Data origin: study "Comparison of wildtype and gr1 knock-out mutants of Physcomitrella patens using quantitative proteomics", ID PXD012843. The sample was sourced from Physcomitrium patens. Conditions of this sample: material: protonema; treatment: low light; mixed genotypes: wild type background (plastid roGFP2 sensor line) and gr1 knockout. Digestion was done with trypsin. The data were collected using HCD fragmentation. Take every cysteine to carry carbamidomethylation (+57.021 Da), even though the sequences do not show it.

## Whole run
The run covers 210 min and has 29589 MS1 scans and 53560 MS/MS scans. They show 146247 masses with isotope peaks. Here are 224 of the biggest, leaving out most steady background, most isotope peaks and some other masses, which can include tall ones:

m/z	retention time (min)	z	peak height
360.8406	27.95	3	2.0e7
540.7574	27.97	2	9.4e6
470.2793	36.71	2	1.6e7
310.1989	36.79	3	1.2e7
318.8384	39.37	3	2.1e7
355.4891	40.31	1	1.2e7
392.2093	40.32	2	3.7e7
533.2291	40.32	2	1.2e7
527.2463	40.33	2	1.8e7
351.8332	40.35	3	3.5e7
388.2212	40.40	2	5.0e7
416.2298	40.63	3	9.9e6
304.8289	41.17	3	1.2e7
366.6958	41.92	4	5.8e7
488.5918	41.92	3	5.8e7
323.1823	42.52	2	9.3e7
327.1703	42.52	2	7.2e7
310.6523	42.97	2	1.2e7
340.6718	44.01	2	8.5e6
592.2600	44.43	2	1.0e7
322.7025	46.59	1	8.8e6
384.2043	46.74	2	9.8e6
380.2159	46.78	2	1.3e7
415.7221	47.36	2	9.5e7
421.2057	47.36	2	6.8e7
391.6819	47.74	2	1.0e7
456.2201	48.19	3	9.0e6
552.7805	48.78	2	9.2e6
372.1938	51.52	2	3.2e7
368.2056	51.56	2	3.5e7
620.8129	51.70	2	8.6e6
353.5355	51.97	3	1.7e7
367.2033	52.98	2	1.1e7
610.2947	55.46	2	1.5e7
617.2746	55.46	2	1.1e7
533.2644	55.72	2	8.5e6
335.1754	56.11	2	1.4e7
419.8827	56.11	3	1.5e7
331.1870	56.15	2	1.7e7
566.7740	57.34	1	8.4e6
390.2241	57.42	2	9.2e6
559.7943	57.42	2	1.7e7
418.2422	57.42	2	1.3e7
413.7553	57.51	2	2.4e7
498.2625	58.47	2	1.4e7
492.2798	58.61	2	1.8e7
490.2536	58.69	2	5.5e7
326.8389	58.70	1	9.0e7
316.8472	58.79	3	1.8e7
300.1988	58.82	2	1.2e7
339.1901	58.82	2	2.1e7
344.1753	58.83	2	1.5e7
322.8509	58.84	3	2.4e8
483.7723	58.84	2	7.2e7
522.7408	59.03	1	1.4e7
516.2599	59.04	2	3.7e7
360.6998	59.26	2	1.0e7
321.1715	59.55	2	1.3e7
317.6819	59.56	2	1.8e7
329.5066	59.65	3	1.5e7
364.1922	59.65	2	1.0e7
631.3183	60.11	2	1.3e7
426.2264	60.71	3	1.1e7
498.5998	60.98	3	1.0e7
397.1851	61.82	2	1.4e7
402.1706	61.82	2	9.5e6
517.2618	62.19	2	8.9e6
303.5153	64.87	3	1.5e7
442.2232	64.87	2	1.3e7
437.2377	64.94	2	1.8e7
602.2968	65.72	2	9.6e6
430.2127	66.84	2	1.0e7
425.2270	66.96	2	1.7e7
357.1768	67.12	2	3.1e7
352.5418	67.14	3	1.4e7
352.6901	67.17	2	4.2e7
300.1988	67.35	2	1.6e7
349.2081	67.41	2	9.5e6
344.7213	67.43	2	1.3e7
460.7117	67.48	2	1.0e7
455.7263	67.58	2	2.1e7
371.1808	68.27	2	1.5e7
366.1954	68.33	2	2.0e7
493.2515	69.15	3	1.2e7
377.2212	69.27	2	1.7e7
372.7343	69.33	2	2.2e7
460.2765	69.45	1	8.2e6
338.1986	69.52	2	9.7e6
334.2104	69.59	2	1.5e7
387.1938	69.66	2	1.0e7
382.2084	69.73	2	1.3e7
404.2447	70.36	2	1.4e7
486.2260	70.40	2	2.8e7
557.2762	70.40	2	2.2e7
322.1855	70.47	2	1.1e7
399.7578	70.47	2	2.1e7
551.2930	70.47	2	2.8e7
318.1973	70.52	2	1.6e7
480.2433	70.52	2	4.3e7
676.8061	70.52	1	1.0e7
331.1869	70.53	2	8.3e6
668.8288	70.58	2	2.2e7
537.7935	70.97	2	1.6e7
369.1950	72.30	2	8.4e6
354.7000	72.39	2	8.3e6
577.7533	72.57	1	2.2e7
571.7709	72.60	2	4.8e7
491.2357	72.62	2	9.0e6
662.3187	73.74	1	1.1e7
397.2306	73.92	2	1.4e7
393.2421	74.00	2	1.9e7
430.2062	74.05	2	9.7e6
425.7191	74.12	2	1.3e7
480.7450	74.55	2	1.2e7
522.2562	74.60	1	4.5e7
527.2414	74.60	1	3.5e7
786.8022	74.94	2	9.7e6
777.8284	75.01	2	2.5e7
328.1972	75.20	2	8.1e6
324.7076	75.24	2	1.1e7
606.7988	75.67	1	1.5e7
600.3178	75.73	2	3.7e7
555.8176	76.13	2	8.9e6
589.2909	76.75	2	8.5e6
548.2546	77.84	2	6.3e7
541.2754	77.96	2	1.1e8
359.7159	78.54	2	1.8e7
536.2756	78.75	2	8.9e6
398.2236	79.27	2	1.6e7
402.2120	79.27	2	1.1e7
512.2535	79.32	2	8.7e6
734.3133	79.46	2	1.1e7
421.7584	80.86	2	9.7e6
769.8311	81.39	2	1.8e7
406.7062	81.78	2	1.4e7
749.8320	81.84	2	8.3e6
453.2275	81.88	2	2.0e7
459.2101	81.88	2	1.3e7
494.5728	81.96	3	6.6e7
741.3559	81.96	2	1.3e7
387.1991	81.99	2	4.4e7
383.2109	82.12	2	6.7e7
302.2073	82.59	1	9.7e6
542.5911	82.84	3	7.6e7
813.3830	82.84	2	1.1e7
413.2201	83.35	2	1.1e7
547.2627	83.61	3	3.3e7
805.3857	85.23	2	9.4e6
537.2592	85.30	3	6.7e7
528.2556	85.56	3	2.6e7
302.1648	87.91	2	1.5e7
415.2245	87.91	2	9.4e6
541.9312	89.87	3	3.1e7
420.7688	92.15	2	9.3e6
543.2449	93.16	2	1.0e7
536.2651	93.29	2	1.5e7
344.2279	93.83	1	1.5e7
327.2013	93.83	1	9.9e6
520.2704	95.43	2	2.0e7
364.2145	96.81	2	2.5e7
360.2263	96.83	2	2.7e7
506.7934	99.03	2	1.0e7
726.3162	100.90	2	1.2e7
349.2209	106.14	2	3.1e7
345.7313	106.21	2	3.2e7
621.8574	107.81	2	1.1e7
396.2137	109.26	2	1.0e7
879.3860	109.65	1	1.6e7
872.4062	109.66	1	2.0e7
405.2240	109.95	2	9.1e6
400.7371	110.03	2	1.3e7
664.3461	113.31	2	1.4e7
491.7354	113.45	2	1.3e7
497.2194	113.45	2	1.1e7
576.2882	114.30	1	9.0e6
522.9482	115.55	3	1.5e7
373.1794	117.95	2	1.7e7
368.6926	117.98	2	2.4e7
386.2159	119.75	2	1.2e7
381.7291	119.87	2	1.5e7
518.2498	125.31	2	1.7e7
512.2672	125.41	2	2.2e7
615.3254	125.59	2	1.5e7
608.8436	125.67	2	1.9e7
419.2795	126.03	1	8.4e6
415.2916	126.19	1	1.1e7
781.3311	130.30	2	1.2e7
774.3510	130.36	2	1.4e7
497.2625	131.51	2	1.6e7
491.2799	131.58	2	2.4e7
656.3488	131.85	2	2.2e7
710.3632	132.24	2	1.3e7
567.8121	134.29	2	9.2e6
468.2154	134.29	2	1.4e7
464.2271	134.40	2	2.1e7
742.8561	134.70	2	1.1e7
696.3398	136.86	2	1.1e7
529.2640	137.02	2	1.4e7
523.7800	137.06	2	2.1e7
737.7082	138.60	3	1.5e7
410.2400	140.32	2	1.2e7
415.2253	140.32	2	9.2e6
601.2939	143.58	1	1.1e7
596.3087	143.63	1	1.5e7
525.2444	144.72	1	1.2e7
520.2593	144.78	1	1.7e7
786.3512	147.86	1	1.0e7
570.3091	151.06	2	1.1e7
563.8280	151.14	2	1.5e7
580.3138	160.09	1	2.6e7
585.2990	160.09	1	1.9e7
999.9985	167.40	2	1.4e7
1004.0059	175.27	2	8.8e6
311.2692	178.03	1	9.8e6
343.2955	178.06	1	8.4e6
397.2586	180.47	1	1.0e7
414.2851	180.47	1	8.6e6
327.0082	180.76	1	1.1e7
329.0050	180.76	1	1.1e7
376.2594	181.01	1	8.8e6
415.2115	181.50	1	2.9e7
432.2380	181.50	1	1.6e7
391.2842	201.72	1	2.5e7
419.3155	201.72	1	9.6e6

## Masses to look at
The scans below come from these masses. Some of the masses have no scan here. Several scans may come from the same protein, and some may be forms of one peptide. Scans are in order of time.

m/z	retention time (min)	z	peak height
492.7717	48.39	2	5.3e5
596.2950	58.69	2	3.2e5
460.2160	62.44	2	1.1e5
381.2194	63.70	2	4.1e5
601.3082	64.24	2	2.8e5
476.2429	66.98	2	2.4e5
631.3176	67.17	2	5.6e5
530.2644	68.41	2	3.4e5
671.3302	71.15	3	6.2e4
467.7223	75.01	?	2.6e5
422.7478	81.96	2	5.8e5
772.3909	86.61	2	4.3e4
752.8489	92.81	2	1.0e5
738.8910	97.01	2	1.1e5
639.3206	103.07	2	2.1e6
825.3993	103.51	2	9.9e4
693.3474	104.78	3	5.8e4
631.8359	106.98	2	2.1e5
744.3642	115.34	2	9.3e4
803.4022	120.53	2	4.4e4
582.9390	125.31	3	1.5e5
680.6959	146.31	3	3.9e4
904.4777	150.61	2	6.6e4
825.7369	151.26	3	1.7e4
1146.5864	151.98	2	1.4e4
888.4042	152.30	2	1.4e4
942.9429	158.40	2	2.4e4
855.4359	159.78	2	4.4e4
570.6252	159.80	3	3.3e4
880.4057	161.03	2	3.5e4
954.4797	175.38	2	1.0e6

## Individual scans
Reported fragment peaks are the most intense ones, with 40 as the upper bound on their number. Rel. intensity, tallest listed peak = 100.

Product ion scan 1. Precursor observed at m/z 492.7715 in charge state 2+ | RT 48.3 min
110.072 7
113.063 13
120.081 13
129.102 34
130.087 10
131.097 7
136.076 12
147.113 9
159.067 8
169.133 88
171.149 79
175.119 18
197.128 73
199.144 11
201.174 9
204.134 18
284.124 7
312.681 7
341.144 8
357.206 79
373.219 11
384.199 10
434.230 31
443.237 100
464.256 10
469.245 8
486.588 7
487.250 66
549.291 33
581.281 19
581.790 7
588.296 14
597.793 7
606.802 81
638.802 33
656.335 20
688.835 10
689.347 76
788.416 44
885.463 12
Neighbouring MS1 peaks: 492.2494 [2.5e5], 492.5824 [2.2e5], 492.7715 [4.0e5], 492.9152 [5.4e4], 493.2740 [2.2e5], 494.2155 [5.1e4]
Suggested sequence: VPVTTPGEGK (99%)
Protein: L-gulonolactone oxidase (LOC112280369, A0A2K1KXQ7)
Annotation:
147.113  y1
204.134  y2
487.250  y5
588.296  y6
689.347  y7
788.416  y8
885.463  y9
443.237  y9 2+
197.128  b2
129.102  y1-H2O
130.087  y1-NH3
469.245  y5-H2O
434.230  y9-H2O 2+
169.133  a2
284.124  int PGE
341.144  int PGEG

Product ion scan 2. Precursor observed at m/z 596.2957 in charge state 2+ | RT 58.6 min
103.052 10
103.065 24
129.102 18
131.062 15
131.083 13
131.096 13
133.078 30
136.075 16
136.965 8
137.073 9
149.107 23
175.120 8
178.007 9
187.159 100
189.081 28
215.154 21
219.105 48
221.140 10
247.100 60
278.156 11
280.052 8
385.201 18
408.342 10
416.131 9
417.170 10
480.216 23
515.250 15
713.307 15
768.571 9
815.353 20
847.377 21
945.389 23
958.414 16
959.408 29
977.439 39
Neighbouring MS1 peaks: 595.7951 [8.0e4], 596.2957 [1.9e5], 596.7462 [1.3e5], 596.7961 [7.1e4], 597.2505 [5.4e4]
Suggested sequence: none found

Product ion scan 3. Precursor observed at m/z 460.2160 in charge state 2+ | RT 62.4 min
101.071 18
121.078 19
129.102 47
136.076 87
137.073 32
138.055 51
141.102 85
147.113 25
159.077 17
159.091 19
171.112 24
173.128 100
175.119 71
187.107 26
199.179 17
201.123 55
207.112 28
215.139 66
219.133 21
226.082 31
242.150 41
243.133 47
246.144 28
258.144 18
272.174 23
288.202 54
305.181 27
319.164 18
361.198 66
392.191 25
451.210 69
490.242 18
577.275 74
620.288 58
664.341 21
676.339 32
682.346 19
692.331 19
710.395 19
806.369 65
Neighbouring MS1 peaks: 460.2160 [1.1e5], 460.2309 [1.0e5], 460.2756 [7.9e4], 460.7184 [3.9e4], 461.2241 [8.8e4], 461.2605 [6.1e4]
Suggested sequence: QDVSEWR (99%)
Protein: Probable ATP-dependent 6-phosphofructokinase (LOC112274296, A9T573)
Annotation:
175.119  y1
361.198  y2
490.242  y3
577.275  y4
676.339  y5
226.082  b2-H2O
101.071  a1
451.210  precursor-H2O 2+
159.091  imm(W)

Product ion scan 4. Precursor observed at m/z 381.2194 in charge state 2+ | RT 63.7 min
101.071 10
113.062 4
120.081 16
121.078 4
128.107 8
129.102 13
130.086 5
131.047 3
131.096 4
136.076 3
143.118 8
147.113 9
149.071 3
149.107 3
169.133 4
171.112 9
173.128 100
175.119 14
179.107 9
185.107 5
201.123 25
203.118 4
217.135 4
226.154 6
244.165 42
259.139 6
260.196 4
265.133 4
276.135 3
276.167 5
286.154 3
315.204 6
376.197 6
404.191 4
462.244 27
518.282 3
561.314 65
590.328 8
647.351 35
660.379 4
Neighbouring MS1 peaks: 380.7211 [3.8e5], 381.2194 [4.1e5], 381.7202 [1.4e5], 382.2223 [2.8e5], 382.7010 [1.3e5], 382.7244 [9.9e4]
Suggested sequence: TVVM[Oxidation]PAK (85%); or TVVM[Oxidation]APK (5%)
Protein: Uncharacterized protein (PHYPA_014903, A0A2K1JUC9)
Annotation for the leading candidate:
147.113  y1
315.204  y3
462.244  y4
561.314  y5
660.379  y6
201.123  b2
129.102  y1-H2O
130.086  y1-NH3
173.128  a2

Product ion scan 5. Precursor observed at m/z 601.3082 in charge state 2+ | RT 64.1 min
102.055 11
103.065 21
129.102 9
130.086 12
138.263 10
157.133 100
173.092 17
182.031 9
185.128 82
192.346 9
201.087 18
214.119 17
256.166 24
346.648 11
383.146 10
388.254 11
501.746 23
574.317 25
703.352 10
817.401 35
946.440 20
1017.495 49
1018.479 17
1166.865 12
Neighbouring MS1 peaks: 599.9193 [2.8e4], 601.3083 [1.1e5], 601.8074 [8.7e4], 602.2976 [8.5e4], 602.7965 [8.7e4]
Suggested sequence: ALAENEGEGLAK (99%)
Protein: Dihydrolipoyl dehydrogenase (LOC112285656, A0A2K1K5T3)
Annotation:
388.254  y4
574.317  y6
703.352  y7
817.401  y8
946.440  y9
1017.495  y10
185.128  b2
256.166  b3
129.102  y1-H2O
130.086  y1-NH3
157.133  a2
173.092  int AE-CO
201.087  int AE
102.055  imm(E)

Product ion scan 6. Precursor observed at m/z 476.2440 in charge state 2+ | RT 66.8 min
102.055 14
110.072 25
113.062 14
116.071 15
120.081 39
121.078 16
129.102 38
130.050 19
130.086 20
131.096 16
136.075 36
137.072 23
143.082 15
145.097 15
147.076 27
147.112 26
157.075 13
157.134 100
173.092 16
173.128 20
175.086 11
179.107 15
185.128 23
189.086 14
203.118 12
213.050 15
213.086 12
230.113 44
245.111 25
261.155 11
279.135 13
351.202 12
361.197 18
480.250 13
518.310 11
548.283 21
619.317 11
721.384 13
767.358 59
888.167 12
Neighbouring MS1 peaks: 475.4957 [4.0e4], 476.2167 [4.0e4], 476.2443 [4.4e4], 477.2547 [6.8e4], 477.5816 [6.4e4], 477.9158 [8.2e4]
Suggested sequence: ALGTEEGFK (98%)
Protein: Dihydrolipoyl dehydrogenase (LOC112285656, A0A2K1K5T3)
Annotation:
147.112  y1
351.202  y3
480.250  y4
767.358  y7
185.128  b2
129.102  y1-H2O
130.086  y1-NH3
157.134  a2
102.055  imm(E)
120.081  imm(F)

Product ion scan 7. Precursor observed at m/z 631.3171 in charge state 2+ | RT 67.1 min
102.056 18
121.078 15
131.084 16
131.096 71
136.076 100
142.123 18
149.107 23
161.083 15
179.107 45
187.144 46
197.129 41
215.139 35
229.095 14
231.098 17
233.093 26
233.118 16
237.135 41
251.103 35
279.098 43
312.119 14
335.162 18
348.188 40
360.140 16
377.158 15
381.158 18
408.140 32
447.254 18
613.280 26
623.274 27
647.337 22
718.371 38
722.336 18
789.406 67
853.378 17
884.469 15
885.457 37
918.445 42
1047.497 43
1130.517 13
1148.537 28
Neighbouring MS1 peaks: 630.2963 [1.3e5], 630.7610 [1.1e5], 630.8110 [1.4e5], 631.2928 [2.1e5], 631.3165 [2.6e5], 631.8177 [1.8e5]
Suggested sequence: LTEEAAEAVGGSK (99%)
Protein: L-gulonolactone oxidase (LOC112280369, A0A2K1KXQ7)
Annotation:
348.188  y4
447.254  y5
647.337  y7
718.371  y8
789.406  y9
918.445  y10
1047.497  y11
1148.537  y12
215.139  b2
1130.517  y12-H2O
197.129  b2-H2O
187.144  a2
360.140  int TEE
102.056  imm(E)

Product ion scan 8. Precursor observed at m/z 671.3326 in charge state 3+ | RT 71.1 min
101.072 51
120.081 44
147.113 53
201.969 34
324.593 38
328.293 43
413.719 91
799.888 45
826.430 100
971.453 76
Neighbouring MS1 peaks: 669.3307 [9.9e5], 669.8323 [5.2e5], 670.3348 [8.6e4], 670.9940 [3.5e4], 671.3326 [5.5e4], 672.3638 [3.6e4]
Suggested sequence: KAAAAADDADAVDPPTTPGEK picked at isotope +1 (55%)
Protein: valine--tRNA ligase (LOC112278015, A0A2K1L0W1), if the peptide is right
Annotation:
147.113  y1
826.430  y8
413.719  y8 2+
971.453  b11

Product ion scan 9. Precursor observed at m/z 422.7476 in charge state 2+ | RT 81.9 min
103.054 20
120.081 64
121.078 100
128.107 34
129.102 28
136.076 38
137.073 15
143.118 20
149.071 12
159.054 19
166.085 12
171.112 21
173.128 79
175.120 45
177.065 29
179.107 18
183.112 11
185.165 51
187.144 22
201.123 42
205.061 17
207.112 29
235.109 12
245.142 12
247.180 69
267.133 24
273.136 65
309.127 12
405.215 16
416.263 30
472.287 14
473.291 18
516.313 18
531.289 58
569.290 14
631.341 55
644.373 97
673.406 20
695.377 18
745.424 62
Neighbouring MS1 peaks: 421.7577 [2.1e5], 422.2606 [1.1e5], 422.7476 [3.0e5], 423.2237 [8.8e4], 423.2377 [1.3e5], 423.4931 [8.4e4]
Suggested sequence: VTIDQLR (95%)
Protein: Large ribosomal subunit protein uL11c (LOC112287205, A0A2K1JYT2)
Annotation:
175.120  y1
416.263  y3
531.289  y4
644.373  y5
745.424  y6
201.123  b2
183.112  b2-H2O
173.128  a2

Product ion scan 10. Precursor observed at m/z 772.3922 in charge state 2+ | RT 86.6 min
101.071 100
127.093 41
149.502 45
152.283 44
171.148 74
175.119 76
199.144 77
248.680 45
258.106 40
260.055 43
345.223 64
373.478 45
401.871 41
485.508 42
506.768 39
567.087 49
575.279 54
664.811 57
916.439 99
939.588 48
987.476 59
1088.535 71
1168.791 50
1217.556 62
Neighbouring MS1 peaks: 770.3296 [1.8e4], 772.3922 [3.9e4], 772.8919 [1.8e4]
Suggested sequence: VVQETANNIDDAVR (99%)
Protein: non-specific serine/threonine protein kinase (PHOTB1, Q6BCT8)
Annotation:
175.119  y1
345.223  y3
575.279  y5
916.439  y8
987.476  y9
1088.535  y10
1217.556  y11
199.144  b2
664.811  y12-NH3 2+
171.148  a2
258.106  int QE
101.071  imm(Q)

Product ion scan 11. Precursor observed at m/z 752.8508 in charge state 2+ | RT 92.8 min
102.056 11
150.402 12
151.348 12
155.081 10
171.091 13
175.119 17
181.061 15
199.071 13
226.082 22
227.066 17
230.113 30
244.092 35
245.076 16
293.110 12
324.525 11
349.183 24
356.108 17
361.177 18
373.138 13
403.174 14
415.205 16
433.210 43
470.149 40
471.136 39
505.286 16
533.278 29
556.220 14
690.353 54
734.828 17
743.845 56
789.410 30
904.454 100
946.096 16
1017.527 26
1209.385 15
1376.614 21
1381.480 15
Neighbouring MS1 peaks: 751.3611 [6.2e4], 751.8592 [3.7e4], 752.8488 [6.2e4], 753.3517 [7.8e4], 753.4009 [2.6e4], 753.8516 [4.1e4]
Suggested sequence: QDEDIDVNNISSR (99%)
Protein: Probable ATP-dependent 6-phosphofructokinase (LOC112274296, A9T573)
Annotation:
175.119  y1
349.183  y3
690.353  y6
789.410  y7
904.454  y8
1017.527  y9
1376.614  y12
244.092  b2
373.138  b3
226.082  b2-H2O
227.066  b2-NH3
356.108  b3-NH3
470.149  b4-H2O
471.136  b4-NH3
743.845  precursor-H2O 2+
245.076  int DE
102.056  imm(E)

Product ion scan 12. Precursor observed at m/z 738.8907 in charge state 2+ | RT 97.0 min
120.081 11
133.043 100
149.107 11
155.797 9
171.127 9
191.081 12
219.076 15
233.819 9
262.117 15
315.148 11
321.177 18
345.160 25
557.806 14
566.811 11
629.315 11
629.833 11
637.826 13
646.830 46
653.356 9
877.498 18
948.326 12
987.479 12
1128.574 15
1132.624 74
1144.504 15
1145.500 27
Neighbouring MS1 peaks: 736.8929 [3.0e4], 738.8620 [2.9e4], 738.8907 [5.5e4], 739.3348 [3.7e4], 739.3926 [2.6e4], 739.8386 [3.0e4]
Suggested sequence: LACPGTSSGVIISSK (90%)
Protein: L-gulonolactone oxidase (LOC112280369, A0A2K1KXQ7)
Annotation:
321.177  y3
877.498  y9
1132.624  y12
566.811  y12 2+
646.830  y13 2+
345.160  b3
557.806  y12-H2O 2+
637.826  y13-H2O 2+
133.043  imm(C(cam))

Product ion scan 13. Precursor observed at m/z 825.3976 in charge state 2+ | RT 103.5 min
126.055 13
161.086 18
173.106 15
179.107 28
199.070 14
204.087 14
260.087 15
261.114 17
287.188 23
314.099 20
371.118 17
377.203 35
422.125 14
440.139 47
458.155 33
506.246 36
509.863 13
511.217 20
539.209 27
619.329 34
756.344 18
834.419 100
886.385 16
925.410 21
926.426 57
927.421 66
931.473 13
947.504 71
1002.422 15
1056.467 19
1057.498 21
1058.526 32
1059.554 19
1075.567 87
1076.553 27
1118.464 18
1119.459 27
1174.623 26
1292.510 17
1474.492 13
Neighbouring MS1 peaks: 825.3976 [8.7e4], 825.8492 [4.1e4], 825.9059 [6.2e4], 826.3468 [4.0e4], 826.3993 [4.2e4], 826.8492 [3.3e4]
Suggested sequence: ESDGSVQLSQIETEK (99%)
Protein: Probable ATP-dependent 6-phosphofructokinase (LOC112274296, A9T573)
Annotation:
377.203  y3
506.246  y4
619.329  y5
834.419  y7
947.504  y8
1075.567  y9
1174.623  y10
199.070  b2-H2O
314.099  b3-H2O
371.118  b4-H2O
458.155  b5-H2O
886.385  b9-NH3
260.087  int SDG

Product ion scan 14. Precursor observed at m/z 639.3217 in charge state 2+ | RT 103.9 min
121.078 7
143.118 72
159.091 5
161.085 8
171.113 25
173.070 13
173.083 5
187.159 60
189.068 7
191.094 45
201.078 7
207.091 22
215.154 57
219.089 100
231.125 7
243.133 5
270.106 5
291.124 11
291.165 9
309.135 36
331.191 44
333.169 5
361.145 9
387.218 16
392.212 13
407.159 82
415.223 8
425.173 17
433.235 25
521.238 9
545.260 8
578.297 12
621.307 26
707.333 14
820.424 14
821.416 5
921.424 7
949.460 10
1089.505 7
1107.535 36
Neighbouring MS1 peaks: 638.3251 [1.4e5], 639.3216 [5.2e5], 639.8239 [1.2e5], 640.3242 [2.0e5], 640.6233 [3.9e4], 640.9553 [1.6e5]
Suggested sequence: AVGTEIEWTSGK (99%)
Protein: Nucleosome assembly protein (LOC112280406, A0A2K1KTH6)
Annotation:
291.165  y3
392.212  y4
578.297  y5
707.333  y6
820.424  y7
949.460  y8
1107.535  y10
171.113  b2
1089.505  y10-H2O
545.260  y10-H2O 2+
143.118  a2
159.091  imm(W)

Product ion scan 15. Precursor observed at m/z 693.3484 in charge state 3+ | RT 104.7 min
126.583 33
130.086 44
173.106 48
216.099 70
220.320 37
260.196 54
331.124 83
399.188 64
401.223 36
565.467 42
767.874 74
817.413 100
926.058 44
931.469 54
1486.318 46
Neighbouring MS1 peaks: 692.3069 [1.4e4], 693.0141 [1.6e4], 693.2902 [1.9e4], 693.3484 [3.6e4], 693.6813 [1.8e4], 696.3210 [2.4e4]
Suggested sequence: TNDIVNM[Oxidation]QITERDEAALK picked at isotope +1 (90%)
Protein: Nucleosome assembly protein (LOC112280406, A0A2K1KTH6)
Annotation:
260.196  y2
931.469  y8
767.874  y13 2+
817.413  y14 2+
216.099  b2
331.124  b3
130.086  y1-NH3

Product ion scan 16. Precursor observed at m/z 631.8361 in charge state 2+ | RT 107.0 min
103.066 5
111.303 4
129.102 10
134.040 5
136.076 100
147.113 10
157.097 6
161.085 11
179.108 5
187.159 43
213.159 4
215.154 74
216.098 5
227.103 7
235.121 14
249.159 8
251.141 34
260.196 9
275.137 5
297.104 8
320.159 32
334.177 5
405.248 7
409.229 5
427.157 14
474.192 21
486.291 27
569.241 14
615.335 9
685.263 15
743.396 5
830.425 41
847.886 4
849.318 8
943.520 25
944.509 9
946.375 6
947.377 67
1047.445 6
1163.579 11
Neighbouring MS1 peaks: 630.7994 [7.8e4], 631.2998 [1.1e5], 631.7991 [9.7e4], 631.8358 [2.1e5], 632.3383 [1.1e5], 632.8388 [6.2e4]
Suggested sequence: VGYLSQEPELK (99%)
Protein: ABC transporter domain-containing protein (LOC112278821, A0A2K1L300)
Annotation:
147.113  y1
260.196  y2
486.291  y4
615.335  y5
743.396  y6
830.425  y7
943.520  y8
1163.579  y10
157.097  b2
320.159  b3
129.102  a2
216.098  int SQ
227.103  int EP
334.177  int GYL
136.076  imm(Y)

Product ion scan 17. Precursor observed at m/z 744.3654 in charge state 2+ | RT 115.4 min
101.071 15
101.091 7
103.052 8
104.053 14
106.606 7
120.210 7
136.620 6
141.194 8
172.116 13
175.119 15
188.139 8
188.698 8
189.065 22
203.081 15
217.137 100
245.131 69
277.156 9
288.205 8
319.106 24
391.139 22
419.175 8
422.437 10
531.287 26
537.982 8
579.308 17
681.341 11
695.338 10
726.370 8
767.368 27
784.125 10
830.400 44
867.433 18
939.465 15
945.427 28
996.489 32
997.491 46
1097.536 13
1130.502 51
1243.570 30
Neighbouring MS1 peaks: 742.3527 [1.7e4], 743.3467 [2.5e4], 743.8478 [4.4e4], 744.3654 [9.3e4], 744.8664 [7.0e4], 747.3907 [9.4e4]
Suggested sequence: MILGQDSPDGGELR (99%)
Protein: ABC transporter domain-containing protein (LOC112278821, A0A2K1L300)
Annotation:
175.119  y1
288.205  y2
531.287  y5
830.400  y8
945.427  y9
1130.502  y11
245.131  b2
217.137  a2
101.071  imm(Q)
104.053  imm(M)

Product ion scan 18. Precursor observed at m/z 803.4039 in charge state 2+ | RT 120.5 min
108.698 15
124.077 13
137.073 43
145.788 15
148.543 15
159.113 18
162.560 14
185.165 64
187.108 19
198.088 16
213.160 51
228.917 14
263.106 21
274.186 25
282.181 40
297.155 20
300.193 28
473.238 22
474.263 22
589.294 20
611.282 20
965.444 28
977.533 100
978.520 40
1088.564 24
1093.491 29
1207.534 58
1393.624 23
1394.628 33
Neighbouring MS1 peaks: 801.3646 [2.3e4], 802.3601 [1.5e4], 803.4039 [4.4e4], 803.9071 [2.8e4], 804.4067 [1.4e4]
Suggested sequence: VISVNQDNFDAEVR (90%)
Protein: Thioredoxin domain-containing protein (LOC112285867, A0A2K1K6J3)
Annotation:
274.186  y2
474.263  y4
589.294  y5
965.444  y8
1093.491  y9
1207.534  y10
1393.624  y12
213.160  b2
300.193  b3
282.181  b3-H2O
185.165  a2
159.113  int SV-CO
187.108  int SV
1394.628  y12 isotope

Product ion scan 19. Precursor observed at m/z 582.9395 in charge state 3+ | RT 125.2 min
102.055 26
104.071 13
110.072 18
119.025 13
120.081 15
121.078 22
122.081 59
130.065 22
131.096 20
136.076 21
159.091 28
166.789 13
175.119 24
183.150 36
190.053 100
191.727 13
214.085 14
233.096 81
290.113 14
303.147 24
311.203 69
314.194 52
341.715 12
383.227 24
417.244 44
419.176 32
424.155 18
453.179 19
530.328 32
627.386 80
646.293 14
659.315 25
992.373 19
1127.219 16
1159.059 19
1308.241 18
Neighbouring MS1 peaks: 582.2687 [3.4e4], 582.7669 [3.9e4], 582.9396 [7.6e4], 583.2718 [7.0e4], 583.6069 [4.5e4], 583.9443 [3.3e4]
Suggested sequence: TYHMLDDDEPILER (90%)
Protein: Nucleosome assembly protein (LOC112280406, A0A2K1KTH6)
Annotation:
175.119  y1
417.244  y3
530.328  y4
627.386  y5
314.194  y5 2+
646.293  b5
102.055  imm(E)
110.072  imm(H)
136.076  imm(Y)

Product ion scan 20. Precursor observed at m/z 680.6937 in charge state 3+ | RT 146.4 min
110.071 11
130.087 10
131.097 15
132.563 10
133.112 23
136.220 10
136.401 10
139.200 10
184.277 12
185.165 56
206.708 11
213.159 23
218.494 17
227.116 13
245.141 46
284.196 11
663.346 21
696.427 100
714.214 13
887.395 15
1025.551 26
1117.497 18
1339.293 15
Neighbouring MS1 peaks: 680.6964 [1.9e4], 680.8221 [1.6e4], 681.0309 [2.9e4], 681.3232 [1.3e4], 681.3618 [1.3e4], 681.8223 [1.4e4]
Suggested sequence: IVAGTAANM[Oxidation]GIDVDPPLLEK (60%)
Protein: Large ribosomal subunit protein uL11c (LOC112287205, A0A2K1JYT2), if the peptide is right
Annotation:
696.427  y6
1025.551  y9
213.159  b2
284.196  b3
130.087  y1-NH3
663.346  y12-NH3 2+
185.165  a2

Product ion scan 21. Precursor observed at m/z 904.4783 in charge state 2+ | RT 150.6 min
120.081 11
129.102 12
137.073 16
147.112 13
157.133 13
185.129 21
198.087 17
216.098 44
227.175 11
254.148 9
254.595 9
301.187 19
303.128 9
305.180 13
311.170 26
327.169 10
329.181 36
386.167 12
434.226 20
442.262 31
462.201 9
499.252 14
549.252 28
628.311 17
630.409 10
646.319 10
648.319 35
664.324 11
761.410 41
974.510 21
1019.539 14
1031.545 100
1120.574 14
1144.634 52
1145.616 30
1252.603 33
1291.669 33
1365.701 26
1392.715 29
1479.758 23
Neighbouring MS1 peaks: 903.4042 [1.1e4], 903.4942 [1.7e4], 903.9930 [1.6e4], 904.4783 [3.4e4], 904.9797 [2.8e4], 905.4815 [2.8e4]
Suggested sequence: LASGSTFLGNVIVDESAK (99%)
Protein: mannose-1-phosphate guanylyltransferase (LOC112285939, A9SSX9)
Annotation:
147.112  y1
305.180  y3
434.226  y4
549.252  y5
648.319  y6
761.410  y7
974.510  y9
1031.545  y10
1144.634  y11
1291.669  y12
1392.715  y13
1479.758  y14
185.129  b2
329.181  b4
664.324  b7
129.102  y1-H2O
254.148  b3-H2O
311.170  b4-H2O
499.252  b6-H2O
646.319  b7-H2O
157.133  a2
301.187  a4
198.087  int ASG-H2O
216.098  int ASG
303.128  int ASGS
120.081  imm(F)

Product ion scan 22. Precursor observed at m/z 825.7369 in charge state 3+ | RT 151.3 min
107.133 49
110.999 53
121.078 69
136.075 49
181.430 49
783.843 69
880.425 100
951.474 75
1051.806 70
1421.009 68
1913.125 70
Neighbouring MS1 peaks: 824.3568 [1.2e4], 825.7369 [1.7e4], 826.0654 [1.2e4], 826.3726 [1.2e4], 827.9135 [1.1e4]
Suggested sequence: KTDTYLGTAQEDTVAVDFAWSR picked at isotope +1 (60%)
Protein: L-gulonolactone oxidase (LOC112280369, A0A2K1KXQ7), if the peptide is right
Annotation:
880.425  b8
951.474  b9
136.075  imm(Y)

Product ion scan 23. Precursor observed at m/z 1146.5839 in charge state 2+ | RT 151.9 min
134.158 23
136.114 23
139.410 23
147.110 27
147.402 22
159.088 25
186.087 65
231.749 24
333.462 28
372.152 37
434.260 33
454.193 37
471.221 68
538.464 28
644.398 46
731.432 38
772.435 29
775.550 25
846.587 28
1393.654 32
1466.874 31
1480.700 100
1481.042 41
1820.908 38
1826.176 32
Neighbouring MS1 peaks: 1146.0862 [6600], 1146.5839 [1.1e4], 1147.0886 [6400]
Suggested sequence: none found

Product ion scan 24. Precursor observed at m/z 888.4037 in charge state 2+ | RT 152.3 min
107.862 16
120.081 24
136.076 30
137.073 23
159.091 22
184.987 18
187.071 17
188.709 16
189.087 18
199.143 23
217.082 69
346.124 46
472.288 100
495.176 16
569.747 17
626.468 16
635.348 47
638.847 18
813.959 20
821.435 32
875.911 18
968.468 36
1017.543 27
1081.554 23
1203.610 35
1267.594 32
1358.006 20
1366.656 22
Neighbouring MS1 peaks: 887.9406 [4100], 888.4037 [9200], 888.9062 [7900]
Suggested sequence: SEEYGEIM[Oxidation]WYPSLR (99%)
Protein: L-gulonolactone oxidase (LOC112280369, A0A2K1KXQ7)
Annotation:
472.288  y4
635.348  y5
821.435  y6
968.468  y7
1081.554  y8
1267.594  y10
217.082  b2
346.124  b3
1203.610  y10-CH4SO
189.087  a2
187.071  int GE
136.076  imm(Y)
159.091  imm(W)

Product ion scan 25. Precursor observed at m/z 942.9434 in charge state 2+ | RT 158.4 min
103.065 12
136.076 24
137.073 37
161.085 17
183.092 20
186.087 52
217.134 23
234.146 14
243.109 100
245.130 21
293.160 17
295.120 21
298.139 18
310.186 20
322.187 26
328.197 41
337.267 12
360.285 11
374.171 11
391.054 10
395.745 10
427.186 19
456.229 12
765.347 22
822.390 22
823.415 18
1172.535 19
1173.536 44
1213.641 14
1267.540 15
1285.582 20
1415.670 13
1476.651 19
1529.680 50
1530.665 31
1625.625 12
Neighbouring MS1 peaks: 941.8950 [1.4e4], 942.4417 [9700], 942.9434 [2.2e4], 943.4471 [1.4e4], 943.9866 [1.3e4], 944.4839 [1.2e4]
Suggested sequence: GQGIPFEGNYSSWLDSK (90%)
Protein: ABC transporter domain-containing protein (LOC112278821, A0A2K1L300)
Annotation:
234.146  y2
822.390  y7
1285.582  y11
1529.680  y13
765.347  y13 2+
186.087  b2
243.109  b3
1267.540  y11-H2O
374.171  int PFE
136.076  imm(Y)

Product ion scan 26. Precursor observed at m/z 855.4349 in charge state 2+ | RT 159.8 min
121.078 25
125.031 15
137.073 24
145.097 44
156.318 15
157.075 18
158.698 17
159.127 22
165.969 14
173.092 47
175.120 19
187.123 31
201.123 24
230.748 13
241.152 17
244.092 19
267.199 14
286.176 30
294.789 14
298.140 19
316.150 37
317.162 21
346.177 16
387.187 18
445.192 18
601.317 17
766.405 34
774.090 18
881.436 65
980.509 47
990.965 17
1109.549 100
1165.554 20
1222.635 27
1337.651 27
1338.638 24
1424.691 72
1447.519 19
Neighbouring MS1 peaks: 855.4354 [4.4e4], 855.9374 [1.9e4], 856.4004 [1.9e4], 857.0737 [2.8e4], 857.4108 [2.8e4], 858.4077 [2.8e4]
Suggested sequence: TAISDIEVDYVDITR (99%)
Protein: valine--tRNA ligase (LOC112278015, A0A2K1L0W1)
Annotation:
175.120  y1
766.405  y6
881.436  y7
980.509  y8
1109.549  y9
1222.635  y10
1337.651  y11
1424.691  y12
173.092  b2
286.176  b3
601.317  b6
145.097  a2
201.123  int IS
298.140  int ISD-H2O
316.150  int ISD
387.187  int AISD
445.192  int SDIE

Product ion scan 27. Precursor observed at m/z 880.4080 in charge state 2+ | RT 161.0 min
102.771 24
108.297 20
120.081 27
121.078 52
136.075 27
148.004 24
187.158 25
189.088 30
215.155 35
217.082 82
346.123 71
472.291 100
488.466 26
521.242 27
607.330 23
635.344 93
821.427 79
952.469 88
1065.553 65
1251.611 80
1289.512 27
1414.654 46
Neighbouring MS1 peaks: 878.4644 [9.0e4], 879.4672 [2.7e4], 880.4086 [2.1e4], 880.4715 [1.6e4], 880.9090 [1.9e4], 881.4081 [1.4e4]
Against scan 24, the neutral mass is about 15.99 Da lighter. The peaks in common include that scan's b2, b3, y4, y5 and y6. Shifted by that mass: scan 24's y7 to 952.469, y8 to 1065.553, y10 to 1251.611.
Suggested sequence: SEEYGEIMWYPSLR (99%)
Protein: L-gulonolactone oxidase (LOC112280369, A0A2K1KXQ7)
Annotation:
472.291  y4
635.344  y5
821.427  y6
952.469  y7
1065.553  y8
1251.611  y10
217.082  b2
346.123  b3
189.088  a2
136.075  imm(Y)

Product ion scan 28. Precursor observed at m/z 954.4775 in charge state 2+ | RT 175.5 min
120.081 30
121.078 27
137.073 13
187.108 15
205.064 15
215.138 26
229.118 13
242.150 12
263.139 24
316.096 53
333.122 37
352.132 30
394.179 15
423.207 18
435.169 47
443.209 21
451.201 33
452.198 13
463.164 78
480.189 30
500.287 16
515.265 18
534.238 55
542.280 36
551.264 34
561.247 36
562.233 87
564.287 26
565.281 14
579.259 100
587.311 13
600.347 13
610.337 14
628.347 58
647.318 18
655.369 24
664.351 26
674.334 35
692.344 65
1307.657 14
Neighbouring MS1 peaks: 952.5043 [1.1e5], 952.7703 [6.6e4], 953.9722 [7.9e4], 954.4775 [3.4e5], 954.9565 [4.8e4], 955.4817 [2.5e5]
Suggested sequence: unknown

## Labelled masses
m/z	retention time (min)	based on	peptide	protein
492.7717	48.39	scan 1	VPVTTPGEGK	L-gulonolactone oxidase (A0A2K1KXQ7)
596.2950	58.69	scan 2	unknown	-
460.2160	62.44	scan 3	QDVSEWR	Probable ATP-dependent 6-phosphofructokinase (A9T573)
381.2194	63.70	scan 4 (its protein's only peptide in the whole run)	TVVM[Oxidation]PAK	Uncharacterized protein (A0A2K1JUC9) (rests on one peptide)
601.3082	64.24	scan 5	ALAENEGEGLAK	Dihydrolipoyl dehydrogenase (A0A2K1K5T3)
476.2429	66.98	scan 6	ALGTEEGFK	Dihydrolipoyl dehydrogenase (A0A2K1K5T3)
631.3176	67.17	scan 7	LTEEAAEAVGGSK	L-gulonolactone oxidase (A0A2K1KXQ7)
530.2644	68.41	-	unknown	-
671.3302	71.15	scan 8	KAAAAADDADAVDPPTTPGEK picked at isotope +1 (uncertain)	valine--tRNA ligase (A0A2K1L0W1), if the peptide is right
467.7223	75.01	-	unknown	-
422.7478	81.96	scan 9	VTIDQLR	Large ribosomal subunit protein uL11c (A0A2K1JYT2)
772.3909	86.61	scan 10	VVQETANNIDDAVR	PHOTB1
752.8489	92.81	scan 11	QDEDIDVNNISSR	Probable ATP-dependent 6-phosphofructokinase (A9T573)
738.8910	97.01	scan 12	LACPGTSSGVIISSK	L-gulonolactone oxidase (A0A2K1KXQ7)
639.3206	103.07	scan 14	AVGTEIEWTSGK	Nucleosome assembly protein (A0A2K1KTH6)
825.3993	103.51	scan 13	ESDGSVQLSQIETEK	Probable ATP-dependent 6-phosphofructokinase (A9T573)
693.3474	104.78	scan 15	TNDIVNM[Oxidation]QITERDEAALK picked at isotope +1	Nucleosome assembly protein (A0A2K1KTH6)
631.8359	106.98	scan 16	VGYLSQEPELK	ABC transporter domain-containing protein (A0A2K1L300)
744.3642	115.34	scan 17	MILGQDSPDGGELR	ABC transporter domain-containing protein (A0A2K1L300)
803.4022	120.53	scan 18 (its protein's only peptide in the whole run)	VISVNQDNFDAEVR	Thioredoxin domain-containing protein (A0A2K1K6J3) (rests on one peptide)
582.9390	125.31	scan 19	TYHMLDDDEPILER	Nucleosome assembly protein (A0A2K1KTH6)
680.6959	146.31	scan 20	IVAGTAANM[Oxidation]GIDVDPPLLEK (uncertain)	Large ribosomal subunit protein uL11c (A0A2K1JYT2), if the peptide is right
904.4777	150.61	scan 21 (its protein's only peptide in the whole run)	LASGSTFLGNVIVDESAK	mannose-1-phosphate guanylyltransferase (A9SSX9) (rests on one peptide)
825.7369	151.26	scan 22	KTDTYLGTAQEDTVAVDFAWSR picked at isotope +1 (uncertain)	L-gulonolactone oxidase (A0A2K1KXQ7), if the peptide is right
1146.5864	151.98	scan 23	unknown	-
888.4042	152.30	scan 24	SEEYGEIM[Oxidation]WYPSLR	L-gulonolactone oxidase (A0A2K1KXQ7)
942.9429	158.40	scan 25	GQGIPFEGNYSSWLDSK	ABC transporter domain-containing protein (A0A2K1L300)
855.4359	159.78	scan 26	TAISDIEVDYVDITR	valine--tRNA ligase (A0A2K1L0W1)
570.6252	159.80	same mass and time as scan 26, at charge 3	TAISDIEVDYVDITR	valine--tRNA ligase (A0A2K1L0W1)
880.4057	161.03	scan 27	SEEYGEIMWYPSLR	L-gulonolactone oxidase (A0A2K1KXQ7)
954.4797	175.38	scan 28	unknown	-

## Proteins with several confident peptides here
- Scans 1, 7, 12, 24 and 27: 4 peptides of L-gulonolactone oxidase (LOC112280369, A0A2K1KXQ7). These scans cover residues 108-122, 273-286, 296-305 and 324-336 of its 622 residues. Scan 22 may belong here too.
- Scans 3, 11 and 13: 3 peptides of Probable ATP-dependent 6-phosphofructokinase (LOC112274296, A9T573). These scans cover residues 342-354, 379-393 and 468-474 of its 613 residues.
- Scans 5 and 6: 2 peptides of Dihydrolipoyl dehydrogenase (LOC112285656, A0A2K1K5T3). These scans cover residues 467-475 and 489-500 of its 582 residues.
- Scans 14, 15 and 19: 3 peptides of Nucleosome assembly protein (LOC112280406, A0A2K1KTH6). These scans cover residues 139-156 and 192-217 of its 367 residues.
- Scans 16, 17 and 25: 3 peptides of ABC transporter domain-containing protein (LOC112278821, A0A2K1L300). These scans cover residues 178-188, 342-358 and 477-490 of its 661 residues.